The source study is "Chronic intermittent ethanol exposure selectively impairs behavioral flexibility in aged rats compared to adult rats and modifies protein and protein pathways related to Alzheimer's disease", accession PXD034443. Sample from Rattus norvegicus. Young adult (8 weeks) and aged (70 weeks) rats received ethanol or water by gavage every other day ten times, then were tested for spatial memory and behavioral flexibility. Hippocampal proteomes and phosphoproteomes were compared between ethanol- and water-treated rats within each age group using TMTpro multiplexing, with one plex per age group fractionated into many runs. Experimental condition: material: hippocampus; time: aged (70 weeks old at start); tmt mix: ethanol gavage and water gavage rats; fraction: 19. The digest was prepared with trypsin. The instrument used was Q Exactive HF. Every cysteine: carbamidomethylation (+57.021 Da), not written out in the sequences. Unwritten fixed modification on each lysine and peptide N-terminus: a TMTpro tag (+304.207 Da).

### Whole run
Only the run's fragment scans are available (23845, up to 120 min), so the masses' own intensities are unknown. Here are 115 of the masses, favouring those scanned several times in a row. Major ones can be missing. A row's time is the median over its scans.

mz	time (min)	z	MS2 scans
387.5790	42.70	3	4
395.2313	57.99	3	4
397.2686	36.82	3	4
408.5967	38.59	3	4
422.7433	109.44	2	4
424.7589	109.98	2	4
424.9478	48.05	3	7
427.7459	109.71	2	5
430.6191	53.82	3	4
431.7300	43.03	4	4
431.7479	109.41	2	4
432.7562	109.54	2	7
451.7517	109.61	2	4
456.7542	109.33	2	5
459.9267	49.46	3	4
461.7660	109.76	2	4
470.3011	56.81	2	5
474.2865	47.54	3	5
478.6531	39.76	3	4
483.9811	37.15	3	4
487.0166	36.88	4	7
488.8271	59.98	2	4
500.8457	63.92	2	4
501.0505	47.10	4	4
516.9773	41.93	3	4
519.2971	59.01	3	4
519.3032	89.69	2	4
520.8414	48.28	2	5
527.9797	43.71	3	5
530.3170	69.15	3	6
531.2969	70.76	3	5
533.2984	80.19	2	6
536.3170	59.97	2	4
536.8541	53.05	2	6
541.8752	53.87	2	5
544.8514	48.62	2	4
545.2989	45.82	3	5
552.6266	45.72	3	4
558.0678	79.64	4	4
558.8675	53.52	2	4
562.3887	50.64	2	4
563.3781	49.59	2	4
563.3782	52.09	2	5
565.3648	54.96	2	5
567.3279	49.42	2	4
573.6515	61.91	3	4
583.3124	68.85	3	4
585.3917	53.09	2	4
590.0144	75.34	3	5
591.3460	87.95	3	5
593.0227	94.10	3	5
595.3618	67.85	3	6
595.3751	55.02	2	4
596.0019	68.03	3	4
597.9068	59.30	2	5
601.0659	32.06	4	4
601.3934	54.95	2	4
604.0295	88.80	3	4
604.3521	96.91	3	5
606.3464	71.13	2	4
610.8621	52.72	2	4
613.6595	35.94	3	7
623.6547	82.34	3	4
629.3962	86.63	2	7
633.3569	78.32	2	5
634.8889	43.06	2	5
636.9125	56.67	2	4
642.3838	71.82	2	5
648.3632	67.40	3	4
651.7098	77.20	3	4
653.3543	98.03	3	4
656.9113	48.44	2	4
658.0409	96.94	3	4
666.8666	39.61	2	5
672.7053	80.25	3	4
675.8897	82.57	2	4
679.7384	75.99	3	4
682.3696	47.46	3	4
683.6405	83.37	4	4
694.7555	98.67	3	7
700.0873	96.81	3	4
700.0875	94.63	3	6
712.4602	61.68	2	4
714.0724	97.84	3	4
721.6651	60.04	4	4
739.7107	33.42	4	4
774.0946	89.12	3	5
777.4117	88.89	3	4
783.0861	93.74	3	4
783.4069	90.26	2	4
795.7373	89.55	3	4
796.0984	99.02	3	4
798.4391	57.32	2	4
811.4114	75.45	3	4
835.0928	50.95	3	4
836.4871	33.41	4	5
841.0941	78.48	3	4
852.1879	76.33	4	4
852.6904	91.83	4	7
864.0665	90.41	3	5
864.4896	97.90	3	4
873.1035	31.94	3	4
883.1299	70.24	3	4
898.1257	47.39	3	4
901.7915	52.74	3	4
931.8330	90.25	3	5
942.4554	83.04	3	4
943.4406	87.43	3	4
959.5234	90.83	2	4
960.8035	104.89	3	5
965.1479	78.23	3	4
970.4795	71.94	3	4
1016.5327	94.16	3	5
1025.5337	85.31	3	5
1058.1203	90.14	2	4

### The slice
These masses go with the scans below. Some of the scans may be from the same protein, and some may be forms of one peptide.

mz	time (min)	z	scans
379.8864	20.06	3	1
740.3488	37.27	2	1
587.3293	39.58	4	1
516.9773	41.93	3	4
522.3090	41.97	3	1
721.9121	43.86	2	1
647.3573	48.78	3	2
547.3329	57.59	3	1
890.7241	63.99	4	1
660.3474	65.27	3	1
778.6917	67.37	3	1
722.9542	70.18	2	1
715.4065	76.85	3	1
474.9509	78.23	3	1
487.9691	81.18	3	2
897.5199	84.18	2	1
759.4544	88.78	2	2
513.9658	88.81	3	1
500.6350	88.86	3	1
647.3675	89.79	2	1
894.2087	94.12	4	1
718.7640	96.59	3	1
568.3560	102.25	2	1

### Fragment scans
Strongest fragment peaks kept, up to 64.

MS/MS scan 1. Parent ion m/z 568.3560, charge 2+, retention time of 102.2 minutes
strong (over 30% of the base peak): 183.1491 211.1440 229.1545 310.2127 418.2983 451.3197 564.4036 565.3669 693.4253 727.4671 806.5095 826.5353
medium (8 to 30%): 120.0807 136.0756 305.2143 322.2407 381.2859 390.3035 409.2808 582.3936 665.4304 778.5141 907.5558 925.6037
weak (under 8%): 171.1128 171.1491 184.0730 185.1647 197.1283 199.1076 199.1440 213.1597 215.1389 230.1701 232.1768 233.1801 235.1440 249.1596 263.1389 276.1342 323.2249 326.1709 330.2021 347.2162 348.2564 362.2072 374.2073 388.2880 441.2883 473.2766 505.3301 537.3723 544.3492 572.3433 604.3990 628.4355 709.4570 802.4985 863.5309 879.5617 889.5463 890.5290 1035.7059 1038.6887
Peak annotations: F immonium 120.0807; y2-H2O 211.1440; y2 229.1545; internal FGA 276.1342; intact tag 305.2143; y3 330.2021; a1 390.3035; b1 418.2983; a2 537.3723; b2 565.3669; a4 665.4304; b4 693.4253; a5 778.5141; b5 806.5095; a6 879.5617; b6-H2O 889.5463; b6 907.5558
Potential peptides:
- LFGALTPL: almost certain
Source protein: AP-3 complex subunit delta-1 (Ap3d1, F7F0K5)

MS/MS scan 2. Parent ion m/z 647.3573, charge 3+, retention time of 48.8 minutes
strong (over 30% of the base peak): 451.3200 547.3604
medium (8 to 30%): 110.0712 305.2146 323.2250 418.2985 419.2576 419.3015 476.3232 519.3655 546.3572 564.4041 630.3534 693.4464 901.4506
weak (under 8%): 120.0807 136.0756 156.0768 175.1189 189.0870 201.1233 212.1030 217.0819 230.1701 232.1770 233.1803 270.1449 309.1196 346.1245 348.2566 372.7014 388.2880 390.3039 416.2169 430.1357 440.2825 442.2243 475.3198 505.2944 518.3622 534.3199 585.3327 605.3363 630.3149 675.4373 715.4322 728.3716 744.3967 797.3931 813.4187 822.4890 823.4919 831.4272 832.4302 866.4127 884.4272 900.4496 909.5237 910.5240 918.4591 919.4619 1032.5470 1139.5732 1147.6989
Peak annotations: intact tag 305.2146; internal SEE 346.1245; b1 419.2576; y1 451.3200; y2 564.4041; b3 630.3534; y3-H2O 675.4373; y3 693.4464; b4 744.3967; b5-H2O 813.4187; y4 822.4890; b5 831.4272; b6-H2O 900.4496; y5 909.5237; b6 918.4591
Potential peptides:
- NPNNSSLSEEIK: almost certain
Source protein: FERRY endosomal RAB5 effector complex subunit 3 (Ferry3, D4A770)

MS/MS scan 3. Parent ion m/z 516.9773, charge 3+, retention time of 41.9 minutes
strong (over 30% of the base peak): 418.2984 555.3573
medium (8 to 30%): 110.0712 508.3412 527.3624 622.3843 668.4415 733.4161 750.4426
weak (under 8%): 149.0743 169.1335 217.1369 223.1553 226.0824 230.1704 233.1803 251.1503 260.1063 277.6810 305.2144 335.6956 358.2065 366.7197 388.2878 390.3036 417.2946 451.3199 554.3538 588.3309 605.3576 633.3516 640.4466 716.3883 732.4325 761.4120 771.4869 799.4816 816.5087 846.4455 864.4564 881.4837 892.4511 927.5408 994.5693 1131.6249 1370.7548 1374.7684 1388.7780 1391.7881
Peak annotations: H immonium 110.0712; internal HL-CO 223.1553; internal HL 251.1503; internal MQ 260.1063; intact tag 305.2144; a1 390.3036; b1 418.2984; y1 451.3199; y2 508.3412; a2 527.3624; b2 555.3573; y3-NH3 605.3576; y3 622.3843; a3 640.4466; b3 668.4415; y4-H2O 732.4325; y4-NH3 733.4161; y4 750.4426; a4 771.4869; b4 799.4816; y5-NH3 864.4564; y5 881.4837; b5 927.5408; y6 994.5693; y7 1131.6249
Potential peptides:
- IHLMQNGK: almost certain
Source protein: Synaptotagmin-1 (Syt1, P21707) (or a close relative)

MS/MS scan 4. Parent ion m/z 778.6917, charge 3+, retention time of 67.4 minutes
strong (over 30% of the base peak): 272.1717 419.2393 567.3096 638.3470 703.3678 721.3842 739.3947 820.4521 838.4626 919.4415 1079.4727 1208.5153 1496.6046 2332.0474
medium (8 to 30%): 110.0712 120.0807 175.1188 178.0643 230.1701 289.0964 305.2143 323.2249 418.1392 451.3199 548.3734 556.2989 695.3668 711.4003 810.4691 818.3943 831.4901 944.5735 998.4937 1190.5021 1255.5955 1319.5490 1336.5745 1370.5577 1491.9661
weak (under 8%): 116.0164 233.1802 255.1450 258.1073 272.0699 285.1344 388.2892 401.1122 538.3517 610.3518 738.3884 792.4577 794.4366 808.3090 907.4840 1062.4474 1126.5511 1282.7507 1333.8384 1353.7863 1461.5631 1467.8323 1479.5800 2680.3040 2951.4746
Peak annotations: H immonium 110.0712; F immonium 120.0807; y1 175.1188; y2-NH3 255.1450; internal QE 258.1073; y2 272.1717; internal FH 285.1344; internal CQ 289.0964; intact tag 305.2143; internal CQE 418.1392; y3 419.2393; y4 556.2989; b2 567.3096; a3 610.3518; b3 638.3470; y5 703.3678; a4 711.4003; b4-H2O 721.3842; b4 739.3947; a5 810.4691; y6 818.3943; b5-H2O 820.4521; b5 838.4626; y7 919.4415; b6 998.4937; y8-NH3 1062.4474; y8 1079.4727; b7 1126.5511; y9-H2O 1190.5021; y9 1208.5153; b8 1255.5955; y10-NH3 1319.5490; y10 1336.5745; y11-NH3 1479.5800; y11 1496.6046
Potential peptides:
- DFATVCQECTDFHFPR: almost certain
Source protein: FERRY endosomal RAB5 effector complex subunit 3 (Ferry3, D4A770)

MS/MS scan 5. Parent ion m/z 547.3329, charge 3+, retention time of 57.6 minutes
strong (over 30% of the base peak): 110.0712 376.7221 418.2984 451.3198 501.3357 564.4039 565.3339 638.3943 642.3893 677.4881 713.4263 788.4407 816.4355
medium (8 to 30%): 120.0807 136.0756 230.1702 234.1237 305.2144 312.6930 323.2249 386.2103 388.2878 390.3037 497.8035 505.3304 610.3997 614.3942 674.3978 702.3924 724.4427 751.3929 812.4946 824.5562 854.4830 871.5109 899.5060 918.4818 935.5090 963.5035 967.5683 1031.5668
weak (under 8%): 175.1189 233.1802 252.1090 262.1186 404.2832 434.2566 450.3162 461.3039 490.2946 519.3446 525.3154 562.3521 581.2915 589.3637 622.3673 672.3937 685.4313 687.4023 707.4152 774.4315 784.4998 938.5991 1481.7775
Peak annotations: H immonium 110.0712; F immonium 120.0807; internal NF-CO 234.1237; internal HN 252.1090; internal NF 262.1186; intact tag 305.2144; a1 390.3037; b1 418.2984; y1 451.3198; b2-CH4SO 501.3357; y2 564.4039; b2 565.3339; b3-CH4SO 638.3943; a3 674.3978; y3 677.4881; b3 702.3924; a4 788.4407; b4 816.4355; y4 824.5562; b5-CH4SO 899.5060; a5 935.5090; y5 938.5991; b5 963.5035
Potential peptides:
- LM(+15.99)HNFILK: almost certain
Source protein: Dynein light chain roadblock-type 1 (Dynlrb1, P62628)

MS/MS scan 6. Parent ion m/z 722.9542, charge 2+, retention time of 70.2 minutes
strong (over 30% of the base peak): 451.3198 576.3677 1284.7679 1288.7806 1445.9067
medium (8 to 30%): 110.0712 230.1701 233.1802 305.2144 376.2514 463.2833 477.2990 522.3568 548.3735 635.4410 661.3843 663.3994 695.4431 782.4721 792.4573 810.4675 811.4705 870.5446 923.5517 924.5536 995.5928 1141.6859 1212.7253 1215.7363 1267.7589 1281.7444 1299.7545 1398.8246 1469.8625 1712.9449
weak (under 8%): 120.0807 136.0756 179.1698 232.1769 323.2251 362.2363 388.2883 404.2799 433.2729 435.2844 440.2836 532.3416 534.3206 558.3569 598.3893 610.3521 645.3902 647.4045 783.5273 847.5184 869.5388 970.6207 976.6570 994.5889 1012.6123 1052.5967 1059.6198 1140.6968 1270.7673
Peak annotations: F immonium 120.0807; intact tag 305.2144; b1 362.2363; a2 435.2844; y1 451.3198; b2 463.2833; y2 522.3568; a3 548.3735; b3-H2O 558.3569; b3 576.3677; y3 635.4410; b4-H2O 645.3902; b4 663.3994; a5 782.4721; b5-H2O 792.4573; b5 810.4675; y5 869.5388; b6 923.5517; b7 994.5889
Potential peptides:
- GTLSFIAK: almost certain
Source protein: AP-3 complex subunit delta-1 (Ap3d1, F7F0K5)

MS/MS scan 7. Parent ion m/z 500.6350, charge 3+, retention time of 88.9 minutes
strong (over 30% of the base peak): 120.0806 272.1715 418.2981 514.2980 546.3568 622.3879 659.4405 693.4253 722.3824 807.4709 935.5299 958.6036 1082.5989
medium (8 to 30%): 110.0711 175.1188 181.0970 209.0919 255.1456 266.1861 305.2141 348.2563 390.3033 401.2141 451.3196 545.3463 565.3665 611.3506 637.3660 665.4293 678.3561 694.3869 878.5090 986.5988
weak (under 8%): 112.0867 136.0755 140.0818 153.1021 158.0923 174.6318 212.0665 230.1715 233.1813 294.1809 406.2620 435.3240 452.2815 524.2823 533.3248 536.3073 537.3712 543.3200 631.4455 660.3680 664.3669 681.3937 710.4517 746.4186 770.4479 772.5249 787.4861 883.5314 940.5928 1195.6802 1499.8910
Against scan 1, the neutral mass is about 364.19 Da heavier. Shared peaks include scan 1's b1, b2 and b4. Moved by the same mass: that scan's y3 to 694.3869 (y6 here).
Peak annotations: R-NH3 immonium 112.0867; F immonium 120.0806; internal T(-18.01)P-CO 153.1021; y1-NH3 158.0923; y1 175.1188; internal T(-18.01)P 181.0970; y2-NH3 255.1456; y2 272.1715; internal LT(-18.01)P 294.1809; intact tag 305.2141; a1 390.3033; y3 401.2141; b1 418.2981; y4 514.2980; a2 537.3712; b2 565.3665; y5 611.3506; b3 622.3879; a4 665.4293; b4 693.4253; y6 694.3869; y7 807.4709; y8 878.5090; y9 935.5299; a7 958.6036; b7 986.5988; y10 1082.5989; p 1499.8910
Potential peptides:
- LFGALT(-18.01)PLEPR: highly likely
Source protein: AP-3 complex subunit delta-1 (Ap3d1, F7F0K5)

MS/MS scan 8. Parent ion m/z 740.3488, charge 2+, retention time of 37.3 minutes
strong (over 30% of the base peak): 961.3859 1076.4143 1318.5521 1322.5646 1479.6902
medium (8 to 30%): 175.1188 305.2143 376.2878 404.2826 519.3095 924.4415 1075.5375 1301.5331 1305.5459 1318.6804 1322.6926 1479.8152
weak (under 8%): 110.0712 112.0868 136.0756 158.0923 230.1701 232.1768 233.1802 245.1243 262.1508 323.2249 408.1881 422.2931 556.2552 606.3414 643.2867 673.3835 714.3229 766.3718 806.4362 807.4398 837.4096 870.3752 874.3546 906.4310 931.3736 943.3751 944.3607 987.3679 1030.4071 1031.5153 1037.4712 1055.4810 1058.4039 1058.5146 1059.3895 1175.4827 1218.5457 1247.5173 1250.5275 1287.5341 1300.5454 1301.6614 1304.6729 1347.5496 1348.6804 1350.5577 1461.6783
Peak annotations: R-NH3 immonium 112.0868; Y immonium 136.0756; y1-NH3 158.0923; y1 175.1188; y2-NH3 245.1243; y2 262.1508; intact tag 305.2143; a1 376.2878; b1 404.2826; y3-NH3 408.1881; b2 519.3095; y4 556.2552; b3 606.3414; y5 643.2867; y6 714.3229; b4 766.3718; b5 837.4096; y7 874.3546; b6-H2O 906.4310; b6 924.4415; y8-H2O 943.3751; y8-NH3 944.3607; y8 961.3859; b7-H2O 1037.4712; b7 1055.4810; y9-H2O 1058.4039; y9-NH3 1059.3895; y9 1076.4143; b8 1218.5457; p 1479.6902
Potential peptides:
- VDSCASMYSR: almost certain
Source protein: AP-3 complex subunit delta-1 (Ap3d1, F7F0K5)

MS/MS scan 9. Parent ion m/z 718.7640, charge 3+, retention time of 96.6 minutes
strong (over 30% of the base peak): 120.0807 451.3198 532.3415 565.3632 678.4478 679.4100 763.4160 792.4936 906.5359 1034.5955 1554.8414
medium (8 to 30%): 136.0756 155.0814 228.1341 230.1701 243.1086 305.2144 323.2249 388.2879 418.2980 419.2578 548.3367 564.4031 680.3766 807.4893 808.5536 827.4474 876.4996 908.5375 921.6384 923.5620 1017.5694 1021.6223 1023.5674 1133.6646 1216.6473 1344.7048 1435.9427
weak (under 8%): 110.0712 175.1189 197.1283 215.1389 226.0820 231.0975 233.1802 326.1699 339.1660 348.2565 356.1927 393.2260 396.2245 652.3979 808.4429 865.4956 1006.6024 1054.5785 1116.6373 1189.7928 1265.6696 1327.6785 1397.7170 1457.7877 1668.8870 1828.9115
Peak annotations: F immonium 120.0807; internal LT-H2O 197.1283; internal LT 215.1389; internal LN 228.1341; internal TE 231.0975; internal NQ 243.1086; intact tag 305.2144; internal LNQ 356.1927; b1 419.2578; y1 451.3198; b2 532.3415; y2-NH3 548.3367; y2 565.3632; y3 678.4478; b3 679.4100; b4 792.4936; y4 807.4893; b5 906.5359; y5 908.5375; a6 1006.6024; b6-NH3 1017.5694; y6 1021.6223; b6 1034.5955; b7-NH3 1116.6373; b7 1133.6646
Potential peptides:
- NIFLNQVLTEINK: almost certain
Source protein: Exocyst complex component 4 (Exoc4, Q62824)

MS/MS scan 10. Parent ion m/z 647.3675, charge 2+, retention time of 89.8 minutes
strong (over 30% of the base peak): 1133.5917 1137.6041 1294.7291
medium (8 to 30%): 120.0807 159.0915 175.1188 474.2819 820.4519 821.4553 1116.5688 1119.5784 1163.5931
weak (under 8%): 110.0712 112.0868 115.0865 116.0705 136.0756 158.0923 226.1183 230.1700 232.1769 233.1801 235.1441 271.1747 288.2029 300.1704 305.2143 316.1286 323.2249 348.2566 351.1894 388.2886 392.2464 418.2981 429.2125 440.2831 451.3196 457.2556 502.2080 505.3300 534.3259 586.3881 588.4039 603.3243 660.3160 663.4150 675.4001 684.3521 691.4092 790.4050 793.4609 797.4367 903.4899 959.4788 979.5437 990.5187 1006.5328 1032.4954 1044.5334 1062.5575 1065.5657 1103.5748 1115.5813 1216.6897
Peak annotations: R-NH3 immonium 112.0868; y1-NH3 158.0923; W immonium 159.0915; y1 175.1188; y2-NH3 271.1747; y2 288.2029; intact tag 305.2143; b1 392.2464; y3-NH3 457.2556; y3 474.2819; b2 505.3300; y4 603.3243; a3 663.4150; b3 691.4092; b4 820.4519; b5 1006.5328
Potential peptides:
- SLWEWLR: almost certain
Source protein: Reticulon-4 receptor-like 1 (Rtn4rl1, Q80WD0)

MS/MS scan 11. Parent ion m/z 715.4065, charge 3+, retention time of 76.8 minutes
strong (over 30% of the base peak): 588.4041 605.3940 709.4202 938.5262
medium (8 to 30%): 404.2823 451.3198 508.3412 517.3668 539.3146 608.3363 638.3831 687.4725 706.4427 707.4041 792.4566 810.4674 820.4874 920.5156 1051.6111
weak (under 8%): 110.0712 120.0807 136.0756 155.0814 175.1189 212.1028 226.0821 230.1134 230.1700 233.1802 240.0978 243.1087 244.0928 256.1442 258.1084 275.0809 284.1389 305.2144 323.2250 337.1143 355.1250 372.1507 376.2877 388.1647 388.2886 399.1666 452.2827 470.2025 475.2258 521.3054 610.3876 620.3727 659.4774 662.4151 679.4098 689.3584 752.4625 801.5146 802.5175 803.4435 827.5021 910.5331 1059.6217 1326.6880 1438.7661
Peak annotations: F immonium 120.0807; internal PG 155.0814; internal TQ-H2O 212.1028; internal TQ 230.1134; internal CN 275.0809; intact tag 305.2144; internal ICN 388.1647; y1 451.3198; b1 452.2827; y2 508.3412; b2-H2O 521.3054; b2 539.3146; y3 605.3940; a3 610.3876; b3-H2O 620.3727; b3 638.3831; y4 706.4427; b4 709.4202; b5-H2O 792.4566; y5-H2O 801.5146; y12 2+ 803.4435; b5 810.4674; a6 910.5331; b6-H2O 920.5156; b6 938.5262; b7 1051.6111; b10 1438.7661
Potential peptides:
- FSVATQICNITPGK: almost certain
Source protein: T-kininogen 1 (Map1, P01048) (or a close relative)

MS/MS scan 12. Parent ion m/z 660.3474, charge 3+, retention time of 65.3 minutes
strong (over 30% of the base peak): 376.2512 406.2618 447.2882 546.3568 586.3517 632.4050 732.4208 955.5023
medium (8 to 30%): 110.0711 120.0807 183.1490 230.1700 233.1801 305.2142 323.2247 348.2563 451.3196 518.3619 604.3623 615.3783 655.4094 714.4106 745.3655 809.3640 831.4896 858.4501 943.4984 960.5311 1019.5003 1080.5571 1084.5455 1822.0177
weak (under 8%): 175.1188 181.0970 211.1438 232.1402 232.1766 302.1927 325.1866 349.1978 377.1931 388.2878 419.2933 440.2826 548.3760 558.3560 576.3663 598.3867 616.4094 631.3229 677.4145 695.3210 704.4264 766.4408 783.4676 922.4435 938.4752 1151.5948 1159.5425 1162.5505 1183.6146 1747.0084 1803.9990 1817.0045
Peak annotations: y1 175.1188; intact tag 305.2142; internal PLN 325.1866; b1 406.2618; a3 576.3663; b3-H2O 586.3517; b3 604.3623; y5-CH4SO 631.3229; y5 695.3210; a4 704.4264; b4-H2O 714.4106; b4 732.4208; y6-CH4SO 745.3655; y6 809.3640; b5 831.4896; y7-CH4SO 858.4501; y7 922.4435; b6-NH3 943.4984; y8-CH4SO 955.5023; b6 960.5311; y8 1019.5003; y9-CH4SO 1084.5455; y10-CH4SO 1183.6146
Potential peptides:
- TPTQVEPLNMEIM(+15.99)R: about even
- TPTQVEPLNM(+15.99)EIMR: about even
The doubt is over which residue is modified.
Source protein: ATP-binding cassette, subfamily A (ABC1), member 8a (Abca8a, D3ZCF8)

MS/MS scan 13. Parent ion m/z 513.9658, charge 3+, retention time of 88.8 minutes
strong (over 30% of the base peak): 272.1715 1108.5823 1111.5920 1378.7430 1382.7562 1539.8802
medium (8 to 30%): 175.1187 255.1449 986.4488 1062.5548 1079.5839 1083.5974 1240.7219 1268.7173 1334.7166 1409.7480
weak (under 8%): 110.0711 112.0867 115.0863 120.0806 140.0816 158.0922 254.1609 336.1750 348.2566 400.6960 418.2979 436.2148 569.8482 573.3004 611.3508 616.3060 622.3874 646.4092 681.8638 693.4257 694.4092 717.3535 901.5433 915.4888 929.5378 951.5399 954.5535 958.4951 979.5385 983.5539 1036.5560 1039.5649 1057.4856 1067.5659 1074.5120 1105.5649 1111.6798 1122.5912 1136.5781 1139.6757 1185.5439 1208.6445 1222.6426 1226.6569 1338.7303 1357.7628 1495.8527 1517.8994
Peak annotations: no assignments
Potential peptides: no peptide assigned

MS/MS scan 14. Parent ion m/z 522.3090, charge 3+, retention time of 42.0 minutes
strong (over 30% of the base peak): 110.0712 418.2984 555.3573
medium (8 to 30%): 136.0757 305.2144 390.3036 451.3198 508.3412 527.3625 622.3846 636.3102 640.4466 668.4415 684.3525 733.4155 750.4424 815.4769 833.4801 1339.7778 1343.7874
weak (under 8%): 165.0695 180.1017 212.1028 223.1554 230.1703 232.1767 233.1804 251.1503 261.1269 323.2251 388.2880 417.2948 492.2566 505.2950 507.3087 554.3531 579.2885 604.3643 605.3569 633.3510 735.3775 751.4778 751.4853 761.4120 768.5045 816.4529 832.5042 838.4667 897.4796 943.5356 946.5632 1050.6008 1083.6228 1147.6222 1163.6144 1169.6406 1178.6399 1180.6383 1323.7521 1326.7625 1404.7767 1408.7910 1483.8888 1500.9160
Compared with scan 3, this peptide measures about 16.00 Da heavier. The peaks in common include that scan's b1, b2, b3, y1, y2, y3 and y4. Moved by the same mass: that scan's b4 to 815.4769, b5 to 943.5356, y5 to 897.4796, y7 to 1147.6222.
Peak annotations: H immonium 110.0712; internal HL-CO 223.1554; internal HL 251.1503; internal LM(+15.99) 261.1269; intact tag 305.2144; a1 390.3036; b1 418.2984; y1 451.3198; y2 508.3412; a2 527.3625; b2 555.3573; y3-NH3 605.3569; y3 622.3846; a3 640.4466; b3 668.4415; y4-NH3 733.4155; y4 750.4424; b4-CH4SO 751.4778; b4 815.4769; y5-CH4SO 833.4801; y5 897.4796; b5 943.5356; y6-CH4SO 946.5632; b7-CH4SO 1050.6008; y7-CH4SO 1083.6228; y7 1147.6222
Potential peptides:
- IHLM(+15.99)QNGK: almost certain
Source protein: Synaptotagmin-1 (Syt1, P21707) (or a close relative)

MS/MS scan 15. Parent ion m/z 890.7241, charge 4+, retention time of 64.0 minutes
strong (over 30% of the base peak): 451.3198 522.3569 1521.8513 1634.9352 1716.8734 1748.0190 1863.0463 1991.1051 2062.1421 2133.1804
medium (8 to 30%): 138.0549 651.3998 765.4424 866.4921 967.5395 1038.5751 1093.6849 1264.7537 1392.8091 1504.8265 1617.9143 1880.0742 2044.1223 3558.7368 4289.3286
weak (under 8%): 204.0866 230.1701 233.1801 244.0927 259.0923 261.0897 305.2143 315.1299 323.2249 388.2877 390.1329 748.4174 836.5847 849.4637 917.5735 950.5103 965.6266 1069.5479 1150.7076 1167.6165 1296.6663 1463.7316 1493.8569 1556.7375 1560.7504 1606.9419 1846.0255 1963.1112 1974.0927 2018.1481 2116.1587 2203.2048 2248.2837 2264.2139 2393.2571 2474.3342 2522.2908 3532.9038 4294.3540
Peak annotations: internal DQ 244.0927; internal EE 259.0923; internal ME 261.0897; intact tag 305.2143; internal EQG 315.1299; internal MEE 390.1329; y1 451.3198; y2 522.3569; y3 651.3998; y4-NH3 748.4174; y4 765.4424; b2 836.5847; y5-NH3 849.4637; y5 866.4921; y6-NH3 950.5103; b3 965.6266; y6 967.5395; y7 1038.5751; b4 1093.6849; b5 1150.7076; y8 1167.6165; b6 1264.7537; y9 1296.6663; b7 1392.8091; a8 1493.8569; b8-NH3 1504.8265; b8 1521.8513; a9 1606.9419; b9-NH3 1617.9143; b9 1634.9352; b10 1748.0190; b11-NH3 1846.0255; b11 1863.0463; a12 1963.1112; b12-NH3 1974.0927; b12 1991.1051; b13-H2O 2044.1223; b13 2062.1421; b14-NH3 2116.1587; b14 2133.1804; b15 2264.2139; b16 2393.2571; b17 2522.2908
Potential peptides:
- KVEQGNQELLDQAAMEEATTNEAK: almost certain
Source protein: Lipopolysaccharide-responsive and beige-like anchor protein (Lrba, A0A0G2JYR4)

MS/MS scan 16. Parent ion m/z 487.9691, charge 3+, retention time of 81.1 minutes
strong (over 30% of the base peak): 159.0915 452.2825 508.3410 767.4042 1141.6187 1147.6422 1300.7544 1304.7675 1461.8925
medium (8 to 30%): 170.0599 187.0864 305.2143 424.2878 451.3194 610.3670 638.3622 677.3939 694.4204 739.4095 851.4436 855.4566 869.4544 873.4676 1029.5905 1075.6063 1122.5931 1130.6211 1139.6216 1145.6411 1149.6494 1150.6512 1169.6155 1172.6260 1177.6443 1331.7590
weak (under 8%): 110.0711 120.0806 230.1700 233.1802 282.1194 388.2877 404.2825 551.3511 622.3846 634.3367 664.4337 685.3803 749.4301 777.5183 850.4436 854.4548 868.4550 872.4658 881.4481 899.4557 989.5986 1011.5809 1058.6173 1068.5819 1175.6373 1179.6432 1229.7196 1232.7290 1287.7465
Peak annotations: F immonium 120.0806; intact tag 305.2143; b1 404.2825; y1 451.3194; b2 551.3511; b3 664.4337; y3 685.3803; b4 777.5183; b6 1011.5809; y6 1058.6173; p 1461.8925
Potential peptides:
- VFLLPDK with a sodium ion in place of a proton (+21.982 Da); the site is not settled: about even
Source protein: Synaptotagmin-1 (Syt1, P21707) (or a close relative), if the peptide is right

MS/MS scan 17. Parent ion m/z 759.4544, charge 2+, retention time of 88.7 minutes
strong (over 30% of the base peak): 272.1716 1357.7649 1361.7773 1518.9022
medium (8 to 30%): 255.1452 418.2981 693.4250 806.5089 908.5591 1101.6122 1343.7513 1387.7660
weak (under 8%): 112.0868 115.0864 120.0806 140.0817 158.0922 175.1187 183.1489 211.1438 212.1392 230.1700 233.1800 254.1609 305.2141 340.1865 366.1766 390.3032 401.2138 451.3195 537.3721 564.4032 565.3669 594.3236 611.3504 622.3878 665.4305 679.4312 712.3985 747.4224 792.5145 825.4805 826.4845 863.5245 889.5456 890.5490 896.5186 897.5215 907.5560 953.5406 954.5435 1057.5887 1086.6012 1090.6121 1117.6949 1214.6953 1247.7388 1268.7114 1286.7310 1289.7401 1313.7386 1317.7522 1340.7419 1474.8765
Relative to scan 7, this peptide measures about 18.01 Da heavier. Recurring here: that scan's b1, b2, b3, b4, y1, y2, y3 and y5. Shifted by that mass: that scan's y6 to 712.3985, y7 to 825.4805, y8 to 896.5186, y9 to 953.5406.
Peak annotations: R-NH3 immonium 112.0868; F immonium 120.0806; y1-NH3 158.0922; y1 175.1187; y2-H2O 254.1609; y2-NH3 255.1452; y2 272.1716; intact tag 305.2141; internal PLE 340.1865; a1 390.3032; y3 401.2138; b1 418.2981; a2 537.3721; b2 565.3669; y5-NH3 594.3236; y5 611.3504; b3 622.3878; a4 665.4305; b4 693.4250; y6 712.3985; b5 806.5089; y7 825.4805; b6-H2O 889.5456; y8 896.5186; b6 907.5560; b6 isotope 908.5591; y9 953.5406; b8 1117.6949
Potential peptides:
- LFGALTPLEPR: almost certain
Source protein: AP-3 complex subunit delta-1 (Ap3d1, F7F0K5)

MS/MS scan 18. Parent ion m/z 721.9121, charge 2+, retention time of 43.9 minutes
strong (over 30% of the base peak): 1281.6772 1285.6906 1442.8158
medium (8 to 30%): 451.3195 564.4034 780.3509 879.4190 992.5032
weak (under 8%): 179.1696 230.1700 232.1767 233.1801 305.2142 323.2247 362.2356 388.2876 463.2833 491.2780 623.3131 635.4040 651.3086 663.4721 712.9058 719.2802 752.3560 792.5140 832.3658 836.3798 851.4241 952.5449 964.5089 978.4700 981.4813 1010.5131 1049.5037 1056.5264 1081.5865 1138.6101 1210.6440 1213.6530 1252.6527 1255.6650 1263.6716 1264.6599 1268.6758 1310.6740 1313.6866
Peak annotations: intact tag 305.2142; b1 362.2356; y1 451.3195; a2 463.2833; b2 491.2780; y2 564.4034; a3 623.3131; b3 651.3086; y3 663.4721; p-H2O 2+ 712.9058; a4 752.3560; b4 780.3509; y4 792.5140; a5 851.4241; b5 879.4190; y5 952.5449; a6 964.5089; b6 992.5032; y6 1081.5865; p 1442.8158
Potential peptides:
- GECEVLK: almost certain
Source protein: AP-3 complex subunit delta-1 (Ap3d1, F7F0K5)

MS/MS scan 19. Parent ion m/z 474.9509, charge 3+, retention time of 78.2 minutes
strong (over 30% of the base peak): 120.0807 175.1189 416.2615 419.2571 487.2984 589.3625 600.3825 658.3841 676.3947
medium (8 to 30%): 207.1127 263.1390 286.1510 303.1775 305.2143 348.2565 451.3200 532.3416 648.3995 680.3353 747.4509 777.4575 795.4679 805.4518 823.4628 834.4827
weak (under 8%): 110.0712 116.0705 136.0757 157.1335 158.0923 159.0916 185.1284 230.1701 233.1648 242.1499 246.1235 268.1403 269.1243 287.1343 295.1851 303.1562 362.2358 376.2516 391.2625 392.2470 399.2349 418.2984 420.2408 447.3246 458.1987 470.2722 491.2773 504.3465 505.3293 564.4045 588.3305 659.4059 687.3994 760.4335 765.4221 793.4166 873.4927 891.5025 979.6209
Peak annotations: F immonium 120.0807; internal LA-CO 157.1335; y1-NH3 158.0923; y1 175.1189; internal LA 185.1284; internal LQ 242.1499; y2-NH3 286.1510; y2 303.1775; intact tag 305.2143; a1 391.2625; y3-NH3 399.2349; y3 416.2615; b1 419.2571; y4-NH3 470.2722; y4 487.2984; a2 504.3465; b2 532.3416; b3 589.3625; y5 600.3825; a4 648.3995; b4-H2O 658.3841; b4 676.3947; y6 747.4509; a5 795.4679; b5-H2O 805.4518; b5 823.4628; y7 834.4827; y8-H2O 873.4927; y8 891.5025
Potential peptides:
- NLGSFLALQR: almost certain
Source protein: Adhesion G protein-coupled receptor B1 (Adgrb1, C0HL12)

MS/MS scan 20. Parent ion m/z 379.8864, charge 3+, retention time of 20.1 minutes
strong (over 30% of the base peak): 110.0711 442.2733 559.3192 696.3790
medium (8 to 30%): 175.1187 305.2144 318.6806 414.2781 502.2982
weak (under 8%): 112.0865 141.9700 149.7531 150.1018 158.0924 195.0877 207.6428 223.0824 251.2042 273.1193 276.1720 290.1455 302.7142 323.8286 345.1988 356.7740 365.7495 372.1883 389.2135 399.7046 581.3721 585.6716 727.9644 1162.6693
Peak annotations: H immonium 110.0711; R-NH3 immonium 112.0865; y1-NH3 158.0924; y1 175.1187; internal HG 195.0877; y2-NH3 273.1193; y2 290.1455; intact tag 305.2144; b3 2+ 318.6806; y3-NH3 372.1883; y3 389.2135; a1 414.2781; b1 442.2733; y4 502.2982; y5 559.3192; y6 696.3790
Potential peptides:
- HHGLVDR: almost certain
Source protein: CREB-regulated transcription coactivator 1 (Crtc1, Q157S1)

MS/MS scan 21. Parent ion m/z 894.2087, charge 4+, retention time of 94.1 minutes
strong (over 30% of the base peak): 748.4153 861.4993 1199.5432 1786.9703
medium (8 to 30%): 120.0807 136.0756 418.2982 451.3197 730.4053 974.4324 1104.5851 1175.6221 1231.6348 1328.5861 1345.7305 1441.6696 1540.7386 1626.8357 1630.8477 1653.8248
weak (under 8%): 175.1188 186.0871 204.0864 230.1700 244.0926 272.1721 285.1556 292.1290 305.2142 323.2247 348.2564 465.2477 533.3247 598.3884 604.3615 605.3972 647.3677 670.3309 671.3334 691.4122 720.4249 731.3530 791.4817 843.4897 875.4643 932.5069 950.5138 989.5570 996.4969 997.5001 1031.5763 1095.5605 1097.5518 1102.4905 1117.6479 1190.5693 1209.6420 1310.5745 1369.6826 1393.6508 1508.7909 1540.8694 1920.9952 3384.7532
Peak annotations: Y immonium 136.0756; y1 175.1188; internal QG 186.0871; internal QD 244.0926; y2 272.1721; internal GQV 285.1556; internal YQ 292.1290; intact tag 305.2142; b1 418.2982; b2 533.3247; b3 647.3677; a4 720.4249; b4-H2O 730.4053; y6 731.3530; b4 748.4153; b5-H2O 843.4897; b5 861.4993; y8 974.4324; b6 989.5570; y9 1102.4905; b7 1104.5851; b8 1175.6221; y10 1199.5432; y11-H2O 1310.5745; y11 1328.5861; b10 1345.7305; y12 1441.6696; b11 1508.7909; y13 1540.7386; y14 1653.8248; b15 1920.9952
Potential peptides:
- LDNTIQDAGLYQGQVLVIEPQNEDGTWPR: almost certain
Source protein: Ubiquitin carboxyl-terminal hydrolase 4 (Usp4, B2GUZ1)

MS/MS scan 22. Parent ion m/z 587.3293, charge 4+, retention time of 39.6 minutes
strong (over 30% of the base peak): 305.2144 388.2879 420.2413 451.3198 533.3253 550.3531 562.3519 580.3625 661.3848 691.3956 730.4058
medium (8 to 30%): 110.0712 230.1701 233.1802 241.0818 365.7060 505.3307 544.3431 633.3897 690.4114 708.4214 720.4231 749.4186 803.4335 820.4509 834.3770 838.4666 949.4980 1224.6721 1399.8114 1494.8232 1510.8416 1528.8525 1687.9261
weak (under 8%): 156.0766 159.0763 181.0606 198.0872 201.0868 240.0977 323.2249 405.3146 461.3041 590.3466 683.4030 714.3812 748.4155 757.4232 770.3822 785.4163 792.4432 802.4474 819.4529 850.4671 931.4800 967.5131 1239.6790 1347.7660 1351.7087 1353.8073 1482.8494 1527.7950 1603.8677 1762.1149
Peak annotations: internal SA 159.0763; internal AE 201.0868; intact tag 305.2144; b1 420.2413; y1 451.3198; a2 505.3307; b2 533.3253; y2-H2O 562.3519; y2 580.3625; a3 633.3897; b3 661.3848; y3-H2O 690.4114; y3-NH3 691.3956; y3 708.4214; a4 720.4231; b4-H2O 730.4058; b4 748.4155; b5 819.4529
Potential peptides:
- DLQSAEKEEQEK: almost certain
Source protein: Synaptotagmin-1 (Syt1, P21707)

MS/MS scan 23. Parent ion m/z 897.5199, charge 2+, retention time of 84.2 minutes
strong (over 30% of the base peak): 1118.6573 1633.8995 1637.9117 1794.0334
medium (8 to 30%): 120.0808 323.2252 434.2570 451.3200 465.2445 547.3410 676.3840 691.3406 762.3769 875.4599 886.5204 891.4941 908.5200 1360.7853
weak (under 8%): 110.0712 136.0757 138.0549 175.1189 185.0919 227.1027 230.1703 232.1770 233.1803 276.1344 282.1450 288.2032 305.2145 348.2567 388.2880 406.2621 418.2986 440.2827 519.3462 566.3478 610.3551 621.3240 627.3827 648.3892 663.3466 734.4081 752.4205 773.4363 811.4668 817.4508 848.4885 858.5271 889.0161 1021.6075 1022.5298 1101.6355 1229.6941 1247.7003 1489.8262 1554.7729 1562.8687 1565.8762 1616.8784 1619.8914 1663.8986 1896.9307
Peak annotations: y1 175.1189; internal PPS 282.1450; y2 288.2032; intact tag 305.2145; a1 406.2621; b1 434.2570; a2 519.3462; b2 547.3410; y5-NH3 610.3551; internal PPSPLE 621.3240; y5 627.3827; a3 648.3892; b3 676.3840; b4 773.4363; y7 811.4668; a5 858.5271; b5 886.5204; y8-NH3 891.4941; y8 908.5200; y9 1021.6075; y10-NH3 1101.6355; y10 1118.6573; y11-H2O 1229.6941; y11 1247.7003; y12 1360.7853; p 1794.0334
Potential peptides:
- ELEPLPPSPLELR: almost certain
Source protein: Adhesion G protein-coupled receptor B1 (Adgrb1, C0HL12)

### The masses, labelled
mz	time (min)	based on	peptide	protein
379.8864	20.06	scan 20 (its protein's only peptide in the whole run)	HHGLVDR	Crtc1 (rests on one peptide)
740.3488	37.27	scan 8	VDSCASMYSR	Ap3d1
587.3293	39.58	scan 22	DLQSAEKEEQEK	Syt1
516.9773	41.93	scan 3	IHLMQNGK	Syt1 (or a close relative)
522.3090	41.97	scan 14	IHLM(+15.99)QNGK	Syt1 (or a close relative)
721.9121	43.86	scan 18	GECEVLK	Ap3d1
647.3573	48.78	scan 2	NPNNSSLSEEIK	Ferry3
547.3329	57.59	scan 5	LM(+15.99)HNFILK	Dynlrb1
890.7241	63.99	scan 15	KVEQGNQELLDQAAMEEATTNEAK	Lrba
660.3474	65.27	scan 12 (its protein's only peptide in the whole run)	TPTQVEPLNMEIM(+15.99)R (site uncertain)	Abca8a (rests on one peptide)
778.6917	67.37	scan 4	DFATVCQECTDFHFPR	Ferry3
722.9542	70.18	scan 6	GTLSFIAK	Ap3d1
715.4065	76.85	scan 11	FSVATQICNITPGK	Map1 (or a close relative)
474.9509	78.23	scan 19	NLGSFLALQR	Adgrb1
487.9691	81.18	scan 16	VFLLPDK + a sodium ion in place of a proton (+21.982 Da) (site open) (only a guess)	Syt1 (or a close relative), if the peptide is right
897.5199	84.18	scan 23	ELEPLPPSPLELR	Adgrb1
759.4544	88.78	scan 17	LFGALTPLEPR	Ap3d1
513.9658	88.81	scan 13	unassigned	-
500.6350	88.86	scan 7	LFGALT(-18.01)PLEPR	Ap3d1
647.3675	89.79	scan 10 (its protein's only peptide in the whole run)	SLWEWLR	Rtn4rl1 (rests on one peptide)
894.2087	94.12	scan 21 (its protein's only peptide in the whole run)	LDNTIQDAGLYQGQVLVIEPQNEDGTWPR	Usp4 (rests on one peptide)
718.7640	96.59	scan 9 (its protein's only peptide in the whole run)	NIFLNQVLTEINK	Exoc4 (rests on one peptide)
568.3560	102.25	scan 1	LFGALTPL	Ap3d1

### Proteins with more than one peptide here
- Scans 1, 6, 7, 8, 17 and 18: 5 peptides of AP-3 complex subunit delta-1 (Ap3d1, F7F0K5). These scans cover residues 244-254, 896-902, 1070-1077 and 1151-1160 of its 1204 residues.
- Scans 2 and 4: 2 peptides of FERRY endosomal RAB5 effector complex subunit 3 (Ferry3, D4A770). These scans cover residues 236-247 and 345-360 of its 552 residues.
- Scans 3, 14 and 22: 2 peptides of Synaptotagmin-1 (Syt1, P21707). These scans cover residues 261-272 and 314-321 of its 421 residues. 1 of the peptides could also come from a close relative. Scan 16 may belong here too.
- Scans 19 and 23: 2 peptides of Adhesion G protein-coupled receptor B1 (Adgrb1, C0HL12). These scans cover residues 830-839 and 1540-1552 of its 1577 residues.